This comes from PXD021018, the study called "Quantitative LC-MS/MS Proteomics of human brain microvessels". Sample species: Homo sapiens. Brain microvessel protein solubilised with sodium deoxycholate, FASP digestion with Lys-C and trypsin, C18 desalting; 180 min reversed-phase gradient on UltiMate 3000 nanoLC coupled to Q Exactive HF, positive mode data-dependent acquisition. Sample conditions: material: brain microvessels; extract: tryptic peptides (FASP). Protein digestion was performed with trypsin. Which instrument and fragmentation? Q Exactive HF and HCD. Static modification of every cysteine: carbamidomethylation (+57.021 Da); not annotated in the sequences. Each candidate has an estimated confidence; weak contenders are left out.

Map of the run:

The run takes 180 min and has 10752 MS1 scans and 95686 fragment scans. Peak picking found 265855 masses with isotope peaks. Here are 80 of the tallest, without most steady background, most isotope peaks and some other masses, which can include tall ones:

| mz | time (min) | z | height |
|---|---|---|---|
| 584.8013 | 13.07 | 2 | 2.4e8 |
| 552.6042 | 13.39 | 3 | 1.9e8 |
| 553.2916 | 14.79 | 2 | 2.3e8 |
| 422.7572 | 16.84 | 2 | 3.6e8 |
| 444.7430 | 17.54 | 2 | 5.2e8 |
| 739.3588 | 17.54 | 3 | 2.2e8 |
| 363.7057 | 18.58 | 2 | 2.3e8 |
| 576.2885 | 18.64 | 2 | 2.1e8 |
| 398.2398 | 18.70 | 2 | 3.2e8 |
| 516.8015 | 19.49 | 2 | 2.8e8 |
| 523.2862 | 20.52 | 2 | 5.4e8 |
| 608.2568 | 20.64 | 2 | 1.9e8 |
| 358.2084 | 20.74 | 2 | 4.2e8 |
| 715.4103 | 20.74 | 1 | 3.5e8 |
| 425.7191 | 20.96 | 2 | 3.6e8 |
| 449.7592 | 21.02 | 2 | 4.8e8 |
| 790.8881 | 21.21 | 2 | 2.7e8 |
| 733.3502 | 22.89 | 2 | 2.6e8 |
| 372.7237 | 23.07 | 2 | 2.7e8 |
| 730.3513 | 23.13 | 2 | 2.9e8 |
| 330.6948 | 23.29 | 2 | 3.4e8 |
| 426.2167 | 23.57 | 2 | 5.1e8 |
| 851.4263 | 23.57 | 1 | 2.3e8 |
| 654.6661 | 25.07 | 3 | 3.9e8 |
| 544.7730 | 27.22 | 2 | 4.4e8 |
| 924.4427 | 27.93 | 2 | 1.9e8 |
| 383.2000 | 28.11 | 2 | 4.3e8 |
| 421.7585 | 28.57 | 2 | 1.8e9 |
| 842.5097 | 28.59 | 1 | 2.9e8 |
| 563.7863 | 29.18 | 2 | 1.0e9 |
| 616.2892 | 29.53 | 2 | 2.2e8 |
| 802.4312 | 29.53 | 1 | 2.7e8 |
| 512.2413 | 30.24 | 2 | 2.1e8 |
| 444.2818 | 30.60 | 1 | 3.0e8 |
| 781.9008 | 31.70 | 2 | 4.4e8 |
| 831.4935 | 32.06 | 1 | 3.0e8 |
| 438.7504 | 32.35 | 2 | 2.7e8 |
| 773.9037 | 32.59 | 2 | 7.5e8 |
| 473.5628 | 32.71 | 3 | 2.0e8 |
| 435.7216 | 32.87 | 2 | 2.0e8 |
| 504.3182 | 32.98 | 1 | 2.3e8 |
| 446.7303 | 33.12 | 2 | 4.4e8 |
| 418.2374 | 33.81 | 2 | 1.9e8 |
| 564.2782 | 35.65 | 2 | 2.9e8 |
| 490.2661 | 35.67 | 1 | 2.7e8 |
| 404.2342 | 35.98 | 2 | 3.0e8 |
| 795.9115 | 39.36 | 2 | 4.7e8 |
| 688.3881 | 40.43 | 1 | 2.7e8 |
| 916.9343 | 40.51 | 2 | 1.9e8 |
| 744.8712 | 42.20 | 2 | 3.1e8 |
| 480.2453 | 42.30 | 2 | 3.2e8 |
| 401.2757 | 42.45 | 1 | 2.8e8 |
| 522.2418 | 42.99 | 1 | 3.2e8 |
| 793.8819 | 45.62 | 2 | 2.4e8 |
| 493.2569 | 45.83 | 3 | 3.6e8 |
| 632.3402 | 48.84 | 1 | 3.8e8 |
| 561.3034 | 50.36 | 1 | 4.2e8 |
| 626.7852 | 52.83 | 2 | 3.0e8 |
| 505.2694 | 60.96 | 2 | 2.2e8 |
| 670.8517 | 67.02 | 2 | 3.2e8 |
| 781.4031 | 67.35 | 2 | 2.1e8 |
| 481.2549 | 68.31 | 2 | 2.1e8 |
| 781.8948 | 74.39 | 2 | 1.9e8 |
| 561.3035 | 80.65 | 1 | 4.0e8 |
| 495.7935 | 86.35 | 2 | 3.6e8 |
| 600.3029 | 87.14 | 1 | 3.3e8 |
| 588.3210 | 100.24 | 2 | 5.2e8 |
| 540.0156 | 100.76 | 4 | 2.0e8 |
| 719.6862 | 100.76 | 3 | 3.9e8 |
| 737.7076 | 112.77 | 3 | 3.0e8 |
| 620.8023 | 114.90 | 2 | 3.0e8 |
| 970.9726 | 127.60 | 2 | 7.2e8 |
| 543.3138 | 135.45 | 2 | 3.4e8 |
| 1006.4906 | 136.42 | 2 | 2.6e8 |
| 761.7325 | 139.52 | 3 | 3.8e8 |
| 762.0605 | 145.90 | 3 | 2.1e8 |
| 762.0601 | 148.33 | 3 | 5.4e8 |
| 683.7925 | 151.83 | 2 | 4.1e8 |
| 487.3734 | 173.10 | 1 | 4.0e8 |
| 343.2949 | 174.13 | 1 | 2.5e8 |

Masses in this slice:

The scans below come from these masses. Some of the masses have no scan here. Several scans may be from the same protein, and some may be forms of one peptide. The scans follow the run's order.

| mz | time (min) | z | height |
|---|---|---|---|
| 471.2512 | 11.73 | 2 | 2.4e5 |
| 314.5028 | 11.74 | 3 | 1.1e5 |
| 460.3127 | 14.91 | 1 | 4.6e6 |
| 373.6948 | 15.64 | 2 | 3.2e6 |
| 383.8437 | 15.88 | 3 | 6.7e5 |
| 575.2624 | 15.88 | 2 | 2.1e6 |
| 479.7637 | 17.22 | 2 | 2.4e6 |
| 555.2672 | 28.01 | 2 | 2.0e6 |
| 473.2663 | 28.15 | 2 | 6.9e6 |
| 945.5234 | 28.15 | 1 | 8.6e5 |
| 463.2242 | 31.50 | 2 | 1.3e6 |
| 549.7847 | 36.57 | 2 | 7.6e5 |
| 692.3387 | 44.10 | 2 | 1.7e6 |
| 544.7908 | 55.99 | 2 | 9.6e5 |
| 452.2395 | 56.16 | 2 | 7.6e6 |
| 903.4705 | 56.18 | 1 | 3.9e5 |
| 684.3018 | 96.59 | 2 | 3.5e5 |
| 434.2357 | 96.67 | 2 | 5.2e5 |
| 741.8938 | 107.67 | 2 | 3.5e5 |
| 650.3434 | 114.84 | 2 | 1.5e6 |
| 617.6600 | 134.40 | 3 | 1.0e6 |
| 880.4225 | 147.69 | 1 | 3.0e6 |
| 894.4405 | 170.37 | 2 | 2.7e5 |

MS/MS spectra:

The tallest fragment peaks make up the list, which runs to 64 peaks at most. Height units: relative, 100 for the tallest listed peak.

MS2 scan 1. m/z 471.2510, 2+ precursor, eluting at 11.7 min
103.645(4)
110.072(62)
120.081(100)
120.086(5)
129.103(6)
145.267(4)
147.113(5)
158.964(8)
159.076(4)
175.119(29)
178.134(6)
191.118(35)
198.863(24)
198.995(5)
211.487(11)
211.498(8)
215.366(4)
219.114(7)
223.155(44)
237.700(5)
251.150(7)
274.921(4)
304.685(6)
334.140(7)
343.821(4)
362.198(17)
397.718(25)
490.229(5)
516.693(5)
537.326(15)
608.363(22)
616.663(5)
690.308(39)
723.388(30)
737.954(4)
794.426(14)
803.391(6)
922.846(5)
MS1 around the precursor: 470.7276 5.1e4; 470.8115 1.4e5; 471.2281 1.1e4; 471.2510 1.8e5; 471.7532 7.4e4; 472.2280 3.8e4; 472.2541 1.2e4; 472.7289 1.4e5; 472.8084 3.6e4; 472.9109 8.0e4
Best candidate: FADAHRPK, 99%
Peak labels: 120.081 immonium F, 110.072 immonium H, 191.118 a2, 723.388 y6, 397.718 y7^2, 608.363 y5, 362.198 y6^2, 537.326 y4, 794.426 y7, 219.114 b2, 334.140 b3, 129.103 y1-18, 304.685 y5^2, 147.113 y1

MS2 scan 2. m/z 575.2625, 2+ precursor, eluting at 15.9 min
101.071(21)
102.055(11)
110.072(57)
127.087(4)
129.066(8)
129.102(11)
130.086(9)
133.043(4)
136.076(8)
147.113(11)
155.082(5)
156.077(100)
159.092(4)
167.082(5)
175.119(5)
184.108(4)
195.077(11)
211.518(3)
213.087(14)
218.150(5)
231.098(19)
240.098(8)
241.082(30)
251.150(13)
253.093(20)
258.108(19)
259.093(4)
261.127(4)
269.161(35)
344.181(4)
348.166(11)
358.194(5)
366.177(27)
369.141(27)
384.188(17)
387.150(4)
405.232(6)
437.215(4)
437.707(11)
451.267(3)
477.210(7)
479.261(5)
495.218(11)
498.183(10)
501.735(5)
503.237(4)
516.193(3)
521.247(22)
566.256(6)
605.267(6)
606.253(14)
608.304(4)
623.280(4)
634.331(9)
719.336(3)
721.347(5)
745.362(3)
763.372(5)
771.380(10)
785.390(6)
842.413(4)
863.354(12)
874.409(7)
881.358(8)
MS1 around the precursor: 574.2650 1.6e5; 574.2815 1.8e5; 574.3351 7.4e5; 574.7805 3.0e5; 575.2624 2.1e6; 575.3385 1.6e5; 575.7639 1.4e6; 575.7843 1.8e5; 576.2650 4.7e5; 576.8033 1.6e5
Best candidate: EEQELHDIH, 99%
Peak labels: 156.077 y1, 110.072 immonium H, 269.161 y2, 241.082 b2-18, 369.141 b3-18, 366.177 y3-18, 521.247 y4, 101.071 immonium Q, 253.093 int. HD, 258.108 int. EQ, 231.098 a2, 384.188 y3, 251.150 y2-18, 863.354 b7-18, 102.055 a1, 437.707 y7-17^2, 495.218 int. ELHD, 498.183 b4-18, 634.331 y5, 240.098 int. EQ-18, 881.358 b7, 874.409 y7-17, 566.256 p-18^2, 479.261 int. LHDI, 763.372 y6, 501.735 y8-18^2, 259.093 b2, 503.237 y4-18, 437.215 y7-18^2, 261.127 y4^2, 387.150 b3, 516.193 b4, 745.362 y6-18

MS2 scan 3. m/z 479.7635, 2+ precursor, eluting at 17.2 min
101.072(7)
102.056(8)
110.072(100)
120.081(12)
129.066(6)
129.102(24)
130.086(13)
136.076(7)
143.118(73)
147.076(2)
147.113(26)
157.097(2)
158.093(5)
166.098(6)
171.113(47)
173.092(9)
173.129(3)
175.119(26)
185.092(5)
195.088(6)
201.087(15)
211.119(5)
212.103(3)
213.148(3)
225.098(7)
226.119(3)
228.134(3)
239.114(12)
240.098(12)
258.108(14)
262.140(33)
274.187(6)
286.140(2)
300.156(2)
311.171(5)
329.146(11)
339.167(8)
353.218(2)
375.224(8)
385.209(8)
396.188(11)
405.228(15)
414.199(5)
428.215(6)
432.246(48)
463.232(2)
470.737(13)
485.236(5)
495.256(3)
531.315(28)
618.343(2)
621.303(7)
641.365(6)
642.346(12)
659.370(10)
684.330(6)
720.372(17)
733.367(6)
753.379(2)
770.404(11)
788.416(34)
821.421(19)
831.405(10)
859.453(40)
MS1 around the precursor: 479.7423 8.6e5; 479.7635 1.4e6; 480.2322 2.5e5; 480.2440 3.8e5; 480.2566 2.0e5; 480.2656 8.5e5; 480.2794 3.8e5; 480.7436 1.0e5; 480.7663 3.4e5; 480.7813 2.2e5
Best candidate: VAEQVGIDK, 99%
Peak labels: 143.118 a2, 432.246 y4, 171.113 b2, 859.453 y8, 788.416 y7, 262.140 y2, 531.315 y5, 147.113 y1, 129.102 y1-18, 201.087 int. AE, 258.108 int. EQ, 130.086 y1-17, 642.346 y6-17, 240.098 int. EQ-18, 770.404 y7-18, 329.146 int. AEQ, 659.370 y6, 173.092 int. AE-28, 102.056 immonium E, 375.224 y3, 385.209 int. VGID, 101.072 immonium Q, 641.365 y6-18, 428.215 b4, 414.199 int. EQVG, 228.134 int. QV, 157.097 int. VG, 286.140 int. GID, 300.156 b3

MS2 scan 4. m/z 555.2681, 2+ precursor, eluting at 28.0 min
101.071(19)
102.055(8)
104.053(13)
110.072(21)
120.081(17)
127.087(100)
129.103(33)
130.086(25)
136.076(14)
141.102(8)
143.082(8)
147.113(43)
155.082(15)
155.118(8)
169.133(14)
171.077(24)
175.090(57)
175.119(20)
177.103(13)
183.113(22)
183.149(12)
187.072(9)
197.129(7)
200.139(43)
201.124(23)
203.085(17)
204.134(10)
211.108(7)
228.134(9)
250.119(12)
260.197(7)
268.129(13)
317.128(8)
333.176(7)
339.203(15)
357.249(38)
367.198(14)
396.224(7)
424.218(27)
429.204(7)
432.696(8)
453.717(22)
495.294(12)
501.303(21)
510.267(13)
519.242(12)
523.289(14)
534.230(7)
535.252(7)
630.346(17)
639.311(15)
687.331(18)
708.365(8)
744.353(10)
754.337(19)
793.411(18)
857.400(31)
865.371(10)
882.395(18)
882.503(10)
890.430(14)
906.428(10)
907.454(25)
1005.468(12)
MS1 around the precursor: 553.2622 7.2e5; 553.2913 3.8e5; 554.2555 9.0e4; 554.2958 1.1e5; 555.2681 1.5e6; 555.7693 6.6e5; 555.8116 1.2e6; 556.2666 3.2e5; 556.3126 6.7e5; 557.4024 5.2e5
Best candidate: AMNYEGSPIK, 99%
Peak labels: 175.090 a2, 147.113 y1, 357.249 y3, 129.103 y1-18, 907.454 y8, 130.086 y1-17, 501.303 y5, 793.411 y7, 630.346 y6, 203.085 b2, 136.076 immonium Y, 890.430 y8-17, 104.053 immonium M, 102.055 immonium E, 317.128 b3, 260.197 y2

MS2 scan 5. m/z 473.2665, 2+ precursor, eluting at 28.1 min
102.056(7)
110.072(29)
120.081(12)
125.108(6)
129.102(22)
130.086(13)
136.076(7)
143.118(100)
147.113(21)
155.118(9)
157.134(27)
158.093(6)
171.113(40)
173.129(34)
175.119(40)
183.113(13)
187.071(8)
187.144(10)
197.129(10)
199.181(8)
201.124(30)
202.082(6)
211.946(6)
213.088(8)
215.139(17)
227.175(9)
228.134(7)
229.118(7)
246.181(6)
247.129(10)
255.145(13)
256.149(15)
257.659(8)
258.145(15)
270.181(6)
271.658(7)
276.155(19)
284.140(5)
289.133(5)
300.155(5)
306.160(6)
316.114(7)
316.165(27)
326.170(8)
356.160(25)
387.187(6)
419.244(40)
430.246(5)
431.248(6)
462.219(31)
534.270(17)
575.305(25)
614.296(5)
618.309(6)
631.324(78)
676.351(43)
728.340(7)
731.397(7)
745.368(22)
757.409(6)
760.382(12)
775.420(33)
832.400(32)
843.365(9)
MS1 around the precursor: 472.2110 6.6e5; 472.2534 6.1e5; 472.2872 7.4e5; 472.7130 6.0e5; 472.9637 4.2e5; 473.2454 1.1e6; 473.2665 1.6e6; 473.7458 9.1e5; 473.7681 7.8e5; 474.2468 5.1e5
Best candidate: GIVTIGEEK, 99%
Peak labels: 143.118 a2, 676.351 y6, 171.113 b2, 775.420 y7, 462.219 y4, 575.305 y5, 129.102 y1-18, 147.113 y1, 276.155 y2, 258.145 y2-18, 130.086 y1-17, 316.114 int. GEE, 102.056 immonium E, 387.187 y3-18, 270.181 b3, 757.409 y7-18, 300.155 int. IGE

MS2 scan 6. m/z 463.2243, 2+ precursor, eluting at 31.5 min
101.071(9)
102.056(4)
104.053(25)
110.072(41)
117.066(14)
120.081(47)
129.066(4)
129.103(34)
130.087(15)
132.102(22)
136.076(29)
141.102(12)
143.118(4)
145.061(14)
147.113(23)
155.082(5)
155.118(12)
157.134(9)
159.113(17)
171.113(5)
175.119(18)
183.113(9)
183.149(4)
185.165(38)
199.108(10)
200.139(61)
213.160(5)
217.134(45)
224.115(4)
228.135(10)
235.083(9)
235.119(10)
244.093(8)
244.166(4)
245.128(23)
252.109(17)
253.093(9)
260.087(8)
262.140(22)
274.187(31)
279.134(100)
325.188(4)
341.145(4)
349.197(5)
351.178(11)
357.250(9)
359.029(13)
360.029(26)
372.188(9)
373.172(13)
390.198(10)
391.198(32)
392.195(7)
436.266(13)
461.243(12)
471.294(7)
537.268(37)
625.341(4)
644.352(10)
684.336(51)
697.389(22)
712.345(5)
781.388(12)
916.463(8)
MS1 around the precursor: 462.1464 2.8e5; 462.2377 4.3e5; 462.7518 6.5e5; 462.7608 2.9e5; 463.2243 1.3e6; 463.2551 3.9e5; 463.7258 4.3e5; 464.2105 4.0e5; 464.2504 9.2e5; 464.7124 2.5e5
Best candidate: GSPFFQDK, 99%
Peak labels: 684.336 y5, 120.081 immonium F, 537.268 y4, 129.103 y1-18, 391.198 y6^2, 147.113 y1, 262.140 y2, 130.087 y1-17, 145.061 b2, 117.066 a2, 373.172 y3-17, 781.388 y6, 390.198 y3, 101.071 immonium Q, 372.188 y3-18, 392.195 int. PFF

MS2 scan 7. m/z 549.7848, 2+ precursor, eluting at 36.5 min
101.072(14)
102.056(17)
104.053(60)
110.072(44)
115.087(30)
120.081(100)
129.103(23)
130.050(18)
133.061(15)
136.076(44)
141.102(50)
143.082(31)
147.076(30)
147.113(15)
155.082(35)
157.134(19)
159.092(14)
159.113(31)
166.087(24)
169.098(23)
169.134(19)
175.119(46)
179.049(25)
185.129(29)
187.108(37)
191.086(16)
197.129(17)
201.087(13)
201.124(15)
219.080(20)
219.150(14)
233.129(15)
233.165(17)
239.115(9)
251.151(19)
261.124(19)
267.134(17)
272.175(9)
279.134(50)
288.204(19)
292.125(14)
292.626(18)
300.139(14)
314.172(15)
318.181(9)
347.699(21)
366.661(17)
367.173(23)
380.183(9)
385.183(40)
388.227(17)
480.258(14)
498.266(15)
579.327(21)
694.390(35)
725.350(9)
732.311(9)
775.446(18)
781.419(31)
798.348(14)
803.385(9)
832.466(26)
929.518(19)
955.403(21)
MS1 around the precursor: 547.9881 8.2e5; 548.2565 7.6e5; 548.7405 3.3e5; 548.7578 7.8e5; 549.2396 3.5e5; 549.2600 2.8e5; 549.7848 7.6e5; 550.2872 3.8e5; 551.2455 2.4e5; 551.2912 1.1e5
Best candidate: VSMSPVLHTQ, 99%
Peak labels: 104.053 immonium M, 110.072 immonium H, 385.183 y3, 187.108 b2, 694.390 y6, 159.113 a2, 781.419 y7, 147.076 y1, 367.173 y3-18, 169.098 b2-18, 579.327 y5-18, 347.699 y6^2, 130.050 y1-17, 498.266 y4, 300.139 b3-18, 101.072 immonium Q, 480.258 y4-18

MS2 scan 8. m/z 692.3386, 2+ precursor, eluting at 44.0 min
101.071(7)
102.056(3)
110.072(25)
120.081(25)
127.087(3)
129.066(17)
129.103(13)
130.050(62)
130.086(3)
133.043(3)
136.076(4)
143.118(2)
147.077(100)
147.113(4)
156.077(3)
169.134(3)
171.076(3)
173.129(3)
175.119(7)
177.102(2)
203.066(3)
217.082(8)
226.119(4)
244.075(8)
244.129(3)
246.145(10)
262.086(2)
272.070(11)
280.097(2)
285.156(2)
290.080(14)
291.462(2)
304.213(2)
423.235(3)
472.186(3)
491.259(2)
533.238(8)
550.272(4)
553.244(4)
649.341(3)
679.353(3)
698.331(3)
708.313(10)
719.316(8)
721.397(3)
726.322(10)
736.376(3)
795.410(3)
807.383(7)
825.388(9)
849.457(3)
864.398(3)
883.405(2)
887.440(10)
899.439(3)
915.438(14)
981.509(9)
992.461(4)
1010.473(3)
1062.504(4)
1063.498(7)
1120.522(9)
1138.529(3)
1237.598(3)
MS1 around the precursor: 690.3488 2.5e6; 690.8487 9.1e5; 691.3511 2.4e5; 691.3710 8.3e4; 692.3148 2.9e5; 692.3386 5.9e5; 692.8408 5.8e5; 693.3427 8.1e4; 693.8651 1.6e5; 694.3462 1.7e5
Best candidate: ECISVHVGQAGVQ, 99%
Peak labels: 147.077 y1, 130.050 y1-17, 110.072 immonium H, 129.066 y1-18, 290.080 b2, 272.070 b2-18, 708.313 b6-18, 246.145 y2, 726.322 b6, 981.509 y10, 1120.522 b11-18, 825.388 b7, 101.071 immonium Q, 1063.498 b10-18, 807.383 b7-18, 992.461 b9-18, 1138.529 b11, 102.056 a1, 698.331 a6, 472.186 b4-18, 133.043 immonium C(cam), 864.398 b8-18, 1010.473 b9, 1237.598 b12, 795.410 y8, 423.235 int. SVHV, 285.156 y3-18, 491.259 y10^2, 262.086 a2

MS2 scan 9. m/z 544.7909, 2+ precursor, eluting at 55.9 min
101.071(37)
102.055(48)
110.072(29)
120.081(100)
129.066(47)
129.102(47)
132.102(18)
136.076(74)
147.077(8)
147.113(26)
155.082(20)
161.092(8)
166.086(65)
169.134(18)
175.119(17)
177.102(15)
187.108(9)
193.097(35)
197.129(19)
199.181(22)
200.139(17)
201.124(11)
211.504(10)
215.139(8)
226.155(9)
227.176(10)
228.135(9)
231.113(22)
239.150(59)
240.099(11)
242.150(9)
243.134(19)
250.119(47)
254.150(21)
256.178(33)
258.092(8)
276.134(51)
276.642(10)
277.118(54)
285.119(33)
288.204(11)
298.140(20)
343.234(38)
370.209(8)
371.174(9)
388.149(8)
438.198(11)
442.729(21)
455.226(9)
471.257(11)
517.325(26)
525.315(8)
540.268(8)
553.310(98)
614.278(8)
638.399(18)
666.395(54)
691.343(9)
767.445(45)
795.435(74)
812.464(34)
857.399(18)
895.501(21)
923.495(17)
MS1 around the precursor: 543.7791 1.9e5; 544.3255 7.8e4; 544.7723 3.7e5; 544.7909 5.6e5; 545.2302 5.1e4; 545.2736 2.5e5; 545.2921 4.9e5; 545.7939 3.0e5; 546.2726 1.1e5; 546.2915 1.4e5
Best candidate: VRPAELEQF, 99%
Peak labels: 120.081 immonium F, 553.310 b5, 795.435 b7, 166.086 y1, 239.150 b2-17, 277.118 y2-17, 666.395 b6, 276.134 y2-18, 102.055 immonium E, 767.445 a7, 101.071 immonium Q, 256.178 b2, 895.501 a8, 298.140 int. PAE, 638.399 a6, 923.495 b8, 540.268 int. PAELE, 525.315 a5

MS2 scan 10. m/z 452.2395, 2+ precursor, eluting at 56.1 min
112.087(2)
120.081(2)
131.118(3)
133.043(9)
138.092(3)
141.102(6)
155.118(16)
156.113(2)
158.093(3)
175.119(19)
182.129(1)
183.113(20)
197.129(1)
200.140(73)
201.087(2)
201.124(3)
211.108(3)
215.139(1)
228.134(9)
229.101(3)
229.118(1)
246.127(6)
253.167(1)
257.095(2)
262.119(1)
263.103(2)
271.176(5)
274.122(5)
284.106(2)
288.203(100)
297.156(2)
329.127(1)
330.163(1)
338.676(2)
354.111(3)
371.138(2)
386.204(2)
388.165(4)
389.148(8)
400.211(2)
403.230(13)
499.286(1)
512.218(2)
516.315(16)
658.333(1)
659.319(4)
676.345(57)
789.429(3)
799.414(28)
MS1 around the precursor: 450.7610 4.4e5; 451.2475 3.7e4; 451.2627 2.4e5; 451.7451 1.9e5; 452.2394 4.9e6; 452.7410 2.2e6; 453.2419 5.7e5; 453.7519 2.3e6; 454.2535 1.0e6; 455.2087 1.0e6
Best candidate: NLCLDLR, 99%
Peak labels: 288.203 y2, 200.140 a2, 676.345 y5, 175.119 y1, 516.315 y4, 403.230 y3, 133.043 immonium C(cam), 228.134 b2, 389.148 int. CLD, 246.127 int. LC-28, 271.176 y2-17, 274.122 int. LC, 659.319 y5-17, 388.165 b3, 158.093 y1-17, 211.108 b2-17, 201.124 int. LD-28, 789.429 y6, 371.138 b3-17, 386.204 y3-17, 338.676 y5^2, 112.087 immonium R-17, 229.118 int. LD, 499.286 y4-17, 330.163 y5-17^2, 658.333 y5-18

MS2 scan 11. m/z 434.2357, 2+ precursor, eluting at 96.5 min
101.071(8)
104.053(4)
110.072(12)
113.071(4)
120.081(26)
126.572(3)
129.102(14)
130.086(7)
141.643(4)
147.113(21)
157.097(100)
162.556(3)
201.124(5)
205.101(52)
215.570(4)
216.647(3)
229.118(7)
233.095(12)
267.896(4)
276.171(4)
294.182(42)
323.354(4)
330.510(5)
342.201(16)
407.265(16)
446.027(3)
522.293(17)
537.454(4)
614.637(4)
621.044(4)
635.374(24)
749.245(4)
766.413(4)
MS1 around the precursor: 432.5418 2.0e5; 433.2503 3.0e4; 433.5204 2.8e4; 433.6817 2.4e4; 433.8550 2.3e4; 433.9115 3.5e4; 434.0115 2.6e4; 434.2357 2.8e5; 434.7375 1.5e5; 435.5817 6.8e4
Best candidate: TMIDIFK, 99%
Peak labels: 205.101 a2, 294.182 y2, 120.081 immonium F, 635.374 y5, 147.113 y1, 522.293 y4, 342.201 int. IDI, 407.265 y3, 129.102 y1-18, 233.095 b2, 229.118 int. ID, 130.086 y1-17, 201.124 int. ID-28, 104.053 immonium M, 276.171 y2-18, 766.413 y6

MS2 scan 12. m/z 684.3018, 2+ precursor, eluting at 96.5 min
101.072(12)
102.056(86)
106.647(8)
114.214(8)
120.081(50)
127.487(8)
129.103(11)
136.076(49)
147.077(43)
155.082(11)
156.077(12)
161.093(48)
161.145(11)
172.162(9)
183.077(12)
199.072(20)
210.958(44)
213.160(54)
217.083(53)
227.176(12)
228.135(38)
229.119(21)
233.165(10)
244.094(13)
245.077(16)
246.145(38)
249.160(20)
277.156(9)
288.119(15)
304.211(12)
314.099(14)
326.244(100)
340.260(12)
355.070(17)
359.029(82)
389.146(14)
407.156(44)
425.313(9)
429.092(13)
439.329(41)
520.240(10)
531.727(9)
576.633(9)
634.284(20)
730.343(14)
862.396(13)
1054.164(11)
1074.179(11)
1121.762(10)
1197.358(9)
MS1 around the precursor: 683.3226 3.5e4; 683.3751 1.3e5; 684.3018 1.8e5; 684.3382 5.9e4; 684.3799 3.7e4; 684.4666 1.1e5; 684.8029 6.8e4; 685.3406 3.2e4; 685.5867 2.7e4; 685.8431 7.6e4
Best candidate: QDYINLDESEAA, 99%
Peak labels: 102.056 immonium E, 136.076 immonium Y, 161.093 y2, 407.156 b3, 634.284 b5, 730.343 b6-17, 389.146 b3-18, 862.396 b7, 244.094 b2, 101.072 a1, 520.240 b4

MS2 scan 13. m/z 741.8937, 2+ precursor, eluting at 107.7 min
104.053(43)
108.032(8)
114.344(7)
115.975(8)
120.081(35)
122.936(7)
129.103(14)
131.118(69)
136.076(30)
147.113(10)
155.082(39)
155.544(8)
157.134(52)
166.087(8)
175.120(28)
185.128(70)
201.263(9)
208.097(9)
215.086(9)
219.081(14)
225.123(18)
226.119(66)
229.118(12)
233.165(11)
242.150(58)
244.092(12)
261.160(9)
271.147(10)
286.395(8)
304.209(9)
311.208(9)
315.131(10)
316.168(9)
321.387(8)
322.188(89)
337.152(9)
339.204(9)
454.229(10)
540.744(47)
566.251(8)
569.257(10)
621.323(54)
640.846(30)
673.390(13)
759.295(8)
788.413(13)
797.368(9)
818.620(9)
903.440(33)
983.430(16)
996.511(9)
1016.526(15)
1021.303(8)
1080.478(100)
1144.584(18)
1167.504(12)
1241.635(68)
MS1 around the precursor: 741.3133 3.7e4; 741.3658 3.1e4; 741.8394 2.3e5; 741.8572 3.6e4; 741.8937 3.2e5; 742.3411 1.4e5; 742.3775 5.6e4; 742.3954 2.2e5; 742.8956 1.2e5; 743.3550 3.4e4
Best candidate: LQPGALDDVENLAK, 99%
Peak labels: 1241.635 y12, 226.119 int. PGA, 242.150 b2, 621.323 y12^2, 903.440 y8, 1144.584 y11, 225.123 b2-17, 1016.526 y9, 129.103 y1-18, 673.390 y6, 788.413 y7, 147.113 y1, 454.229 int. PGALD, 569.257 int. PGALDD, 339.204 b3, 311.208 a3

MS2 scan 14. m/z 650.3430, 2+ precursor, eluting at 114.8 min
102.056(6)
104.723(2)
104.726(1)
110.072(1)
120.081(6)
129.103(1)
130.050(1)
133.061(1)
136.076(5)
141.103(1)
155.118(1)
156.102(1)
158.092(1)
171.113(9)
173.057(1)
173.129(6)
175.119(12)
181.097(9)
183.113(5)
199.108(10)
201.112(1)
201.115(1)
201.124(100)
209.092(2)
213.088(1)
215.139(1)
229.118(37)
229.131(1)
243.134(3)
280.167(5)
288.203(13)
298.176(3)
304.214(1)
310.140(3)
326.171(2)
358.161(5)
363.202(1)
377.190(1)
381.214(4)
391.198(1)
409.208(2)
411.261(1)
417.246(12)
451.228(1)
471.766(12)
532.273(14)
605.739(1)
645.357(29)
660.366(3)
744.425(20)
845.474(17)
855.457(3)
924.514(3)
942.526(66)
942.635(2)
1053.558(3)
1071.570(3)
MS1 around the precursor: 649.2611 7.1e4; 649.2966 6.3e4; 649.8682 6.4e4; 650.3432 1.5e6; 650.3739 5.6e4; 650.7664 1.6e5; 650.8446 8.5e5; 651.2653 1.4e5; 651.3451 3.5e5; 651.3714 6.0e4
Best candidate: DLEPTVIDEIR, 99%
Peak labels: 201.124 a2, 942.526 y8, 229.118 b2, 645.357 y5, 744.425 y6, 845.474 y7, 532.273 y4, 288.203 y2, 175.119 y1, 471.766 y8^2, 417.246 y3, 199.108 int. PT, 171.113 int. PT-28, 181.097 int. PT-18, 102.056 immonium E, 280.167 int. PTV-18, 358.161 b3, 243.134 int. LE, 298.176 int. PTV, 924.514 y8-18, 1071.570 y9, 1053.558 y9-18, 215.139 int. LE-28, 411.261 int. PTVI, 158.092 y1-17

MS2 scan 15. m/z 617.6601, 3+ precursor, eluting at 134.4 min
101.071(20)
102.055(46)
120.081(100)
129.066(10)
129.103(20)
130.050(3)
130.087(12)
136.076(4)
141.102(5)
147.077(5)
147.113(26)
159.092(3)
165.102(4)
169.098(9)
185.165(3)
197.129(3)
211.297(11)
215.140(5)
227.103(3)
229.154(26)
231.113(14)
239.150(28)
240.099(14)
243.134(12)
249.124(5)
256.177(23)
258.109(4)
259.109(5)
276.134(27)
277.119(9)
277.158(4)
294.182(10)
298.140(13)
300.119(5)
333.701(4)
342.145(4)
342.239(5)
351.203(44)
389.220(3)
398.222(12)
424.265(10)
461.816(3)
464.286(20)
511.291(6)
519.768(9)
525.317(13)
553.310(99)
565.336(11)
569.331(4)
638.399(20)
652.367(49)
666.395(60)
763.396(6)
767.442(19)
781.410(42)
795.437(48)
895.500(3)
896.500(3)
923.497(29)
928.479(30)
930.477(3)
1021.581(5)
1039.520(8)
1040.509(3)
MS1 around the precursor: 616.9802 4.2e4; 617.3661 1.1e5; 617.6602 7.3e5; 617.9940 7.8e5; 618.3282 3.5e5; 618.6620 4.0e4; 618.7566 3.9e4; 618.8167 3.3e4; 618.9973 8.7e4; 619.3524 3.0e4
Relative to scan 9, this peptide measures about 762.39 Da heavier. Shared peaks include that scan's b2, b5, b6, b7 and b8. Moved by the same mass: that scan's y1 to 928.479 (y8 here).
Best candidate: VRPAELEQFESTIGFK, 99%
Peak labels: 120.081 b2-17^2, 553.310 b5, 666.395 b6, 652.367 y6, 795.437 b7, 102.055 immonium E, 351.203 y3, 781.410 y7, 928.479 y8, 923.497 b8, 239.150 b2-17, 276.134 int. QF, 147.113 y1, 256.177 b2, 464.286 y4, 101.071 immonium Q, 129.103 y1-18, 638.399 a6, 767.442 a7, 240.099 int. EQ-18, 525.317 a5, 298.140 int. PAE, 130.087 y1-17, 398.222 b7^2, 243.134 int. EL, 565.336 y5, 294.182 y2, 424.265 b4, 169.098 int. PA, 277.119 int. FE, 519.768 y9-18^2, 1039.520 y9-17, 763.396 y7-18, 141.102 int. PA-28, 259.109 int. FE-18, 249.124 int. FE-28, 215.140 int. TI, 258.109 int. EQ, 277.158 b5^2, 333.701 b6^2, 389.220 b7-18^2, 896.500 a8 isotope, 895.500 a8, 197.129 int. TI-18

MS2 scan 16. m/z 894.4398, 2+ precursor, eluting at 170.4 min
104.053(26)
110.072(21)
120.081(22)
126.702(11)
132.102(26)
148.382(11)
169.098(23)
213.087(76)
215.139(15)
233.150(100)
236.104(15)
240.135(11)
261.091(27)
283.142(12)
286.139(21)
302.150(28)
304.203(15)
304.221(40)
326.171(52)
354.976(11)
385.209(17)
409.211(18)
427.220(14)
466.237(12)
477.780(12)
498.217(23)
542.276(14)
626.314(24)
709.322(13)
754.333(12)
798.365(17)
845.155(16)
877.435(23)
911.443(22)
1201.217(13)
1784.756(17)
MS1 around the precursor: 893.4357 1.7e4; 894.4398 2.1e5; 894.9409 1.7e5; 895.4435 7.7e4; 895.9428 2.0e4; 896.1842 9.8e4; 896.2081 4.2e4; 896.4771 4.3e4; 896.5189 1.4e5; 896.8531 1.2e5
Best candidate: GDIPDLTQAPSSLMETL, 90%
Peak labels: 233.150 y2, 326.171 int. DIP, 132.102 y1, 104.053 immonium M, 626.314 int. PDLTQA, 498.217 b5, 877.435 y8, 911.443 b9, 286.139 b3, 385.209 int. PSSL, 215.139 y2-18, 427.220 int. PDLT

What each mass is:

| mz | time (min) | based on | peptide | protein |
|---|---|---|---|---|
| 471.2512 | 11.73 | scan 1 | FADAHRPK | SRSF5 |
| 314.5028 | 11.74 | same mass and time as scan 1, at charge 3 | FADAHRPK | SRSF5 |
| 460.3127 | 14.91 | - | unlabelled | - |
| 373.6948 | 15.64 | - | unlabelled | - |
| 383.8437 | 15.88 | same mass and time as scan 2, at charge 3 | EEQELHDIH | GPM6A |
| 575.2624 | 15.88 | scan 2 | EEQELHDIH | GPM6A |
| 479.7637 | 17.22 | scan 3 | VAEQVGIDK | SNAP91 |
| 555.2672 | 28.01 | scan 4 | AMNYEGSPIK | NPM1 |
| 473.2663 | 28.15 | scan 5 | GIVTIGEEK | GPM6A |
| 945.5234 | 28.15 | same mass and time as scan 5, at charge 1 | GIVTIGEEK | GPM6A |
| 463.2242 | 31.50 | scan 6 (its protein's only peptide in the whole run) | GSPFFQDK | ZBTB20 (or a close relative) (rests on one peptide) |
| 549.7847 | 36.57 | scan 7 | VSMSPVLHTQ | NUP210 |
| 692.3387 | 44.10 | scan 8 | ECISVHVGQAGVQ | TUBA4A (or a close relative) |
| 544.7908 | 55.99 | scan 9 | VRPAELEQF | EPB41L2 |
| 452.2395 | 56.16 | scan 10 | NLCLDLR | GPM6A |
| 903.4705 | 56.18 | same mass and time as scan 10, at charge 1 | NLCLDLR | GPM6A |
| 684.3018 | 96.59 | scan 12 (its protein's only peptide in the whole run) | QDYINLDESEAA | MLF2 (rests on one peptide) |
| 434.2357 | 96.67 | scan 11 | TMIDIFK | GPM6A |
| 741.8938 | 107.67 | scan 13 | LQPGALDDVENLAK | CHAD |
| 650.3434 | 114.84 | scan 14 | DLEPTVIDEIR | TUBA4A |
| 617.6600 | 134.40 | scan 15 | VRPAELEQFESTIGFK | EPB41L2 |
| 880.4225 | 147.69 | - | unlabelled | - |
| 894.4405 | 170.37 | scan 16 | GDIPDLTQAPSSLMETL | SNAP91 |

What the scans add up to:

- Scans 2, 5, 10 and 11: 4 peptides of Neuronal membrane glycoprotein M6-a (GPM6A, P51674). These scans cover residues 76-82, 172-178, 181-189 and 258-266 of its 278 residues.
- Scans 3 and 16: 2 peptides of Clathrin coat assembly protein AP180 (SNAP91, O60641). These scans cover residues 253-278 of its 907 residues.
- Scans 8 and 14: 2 peptides of Tubulin alpha-4A chain (TUBA4A, P68366). These scans cover residues 3-15 and 69-79 of its 448 residues. 1 of the peptides could also come from a close relative.
- Scans 9 and 15: 2 peptides of Band 4.1-like protein 2 (EPB41L2, O43491). These scans cover residues 459-474 of its 1005 residues.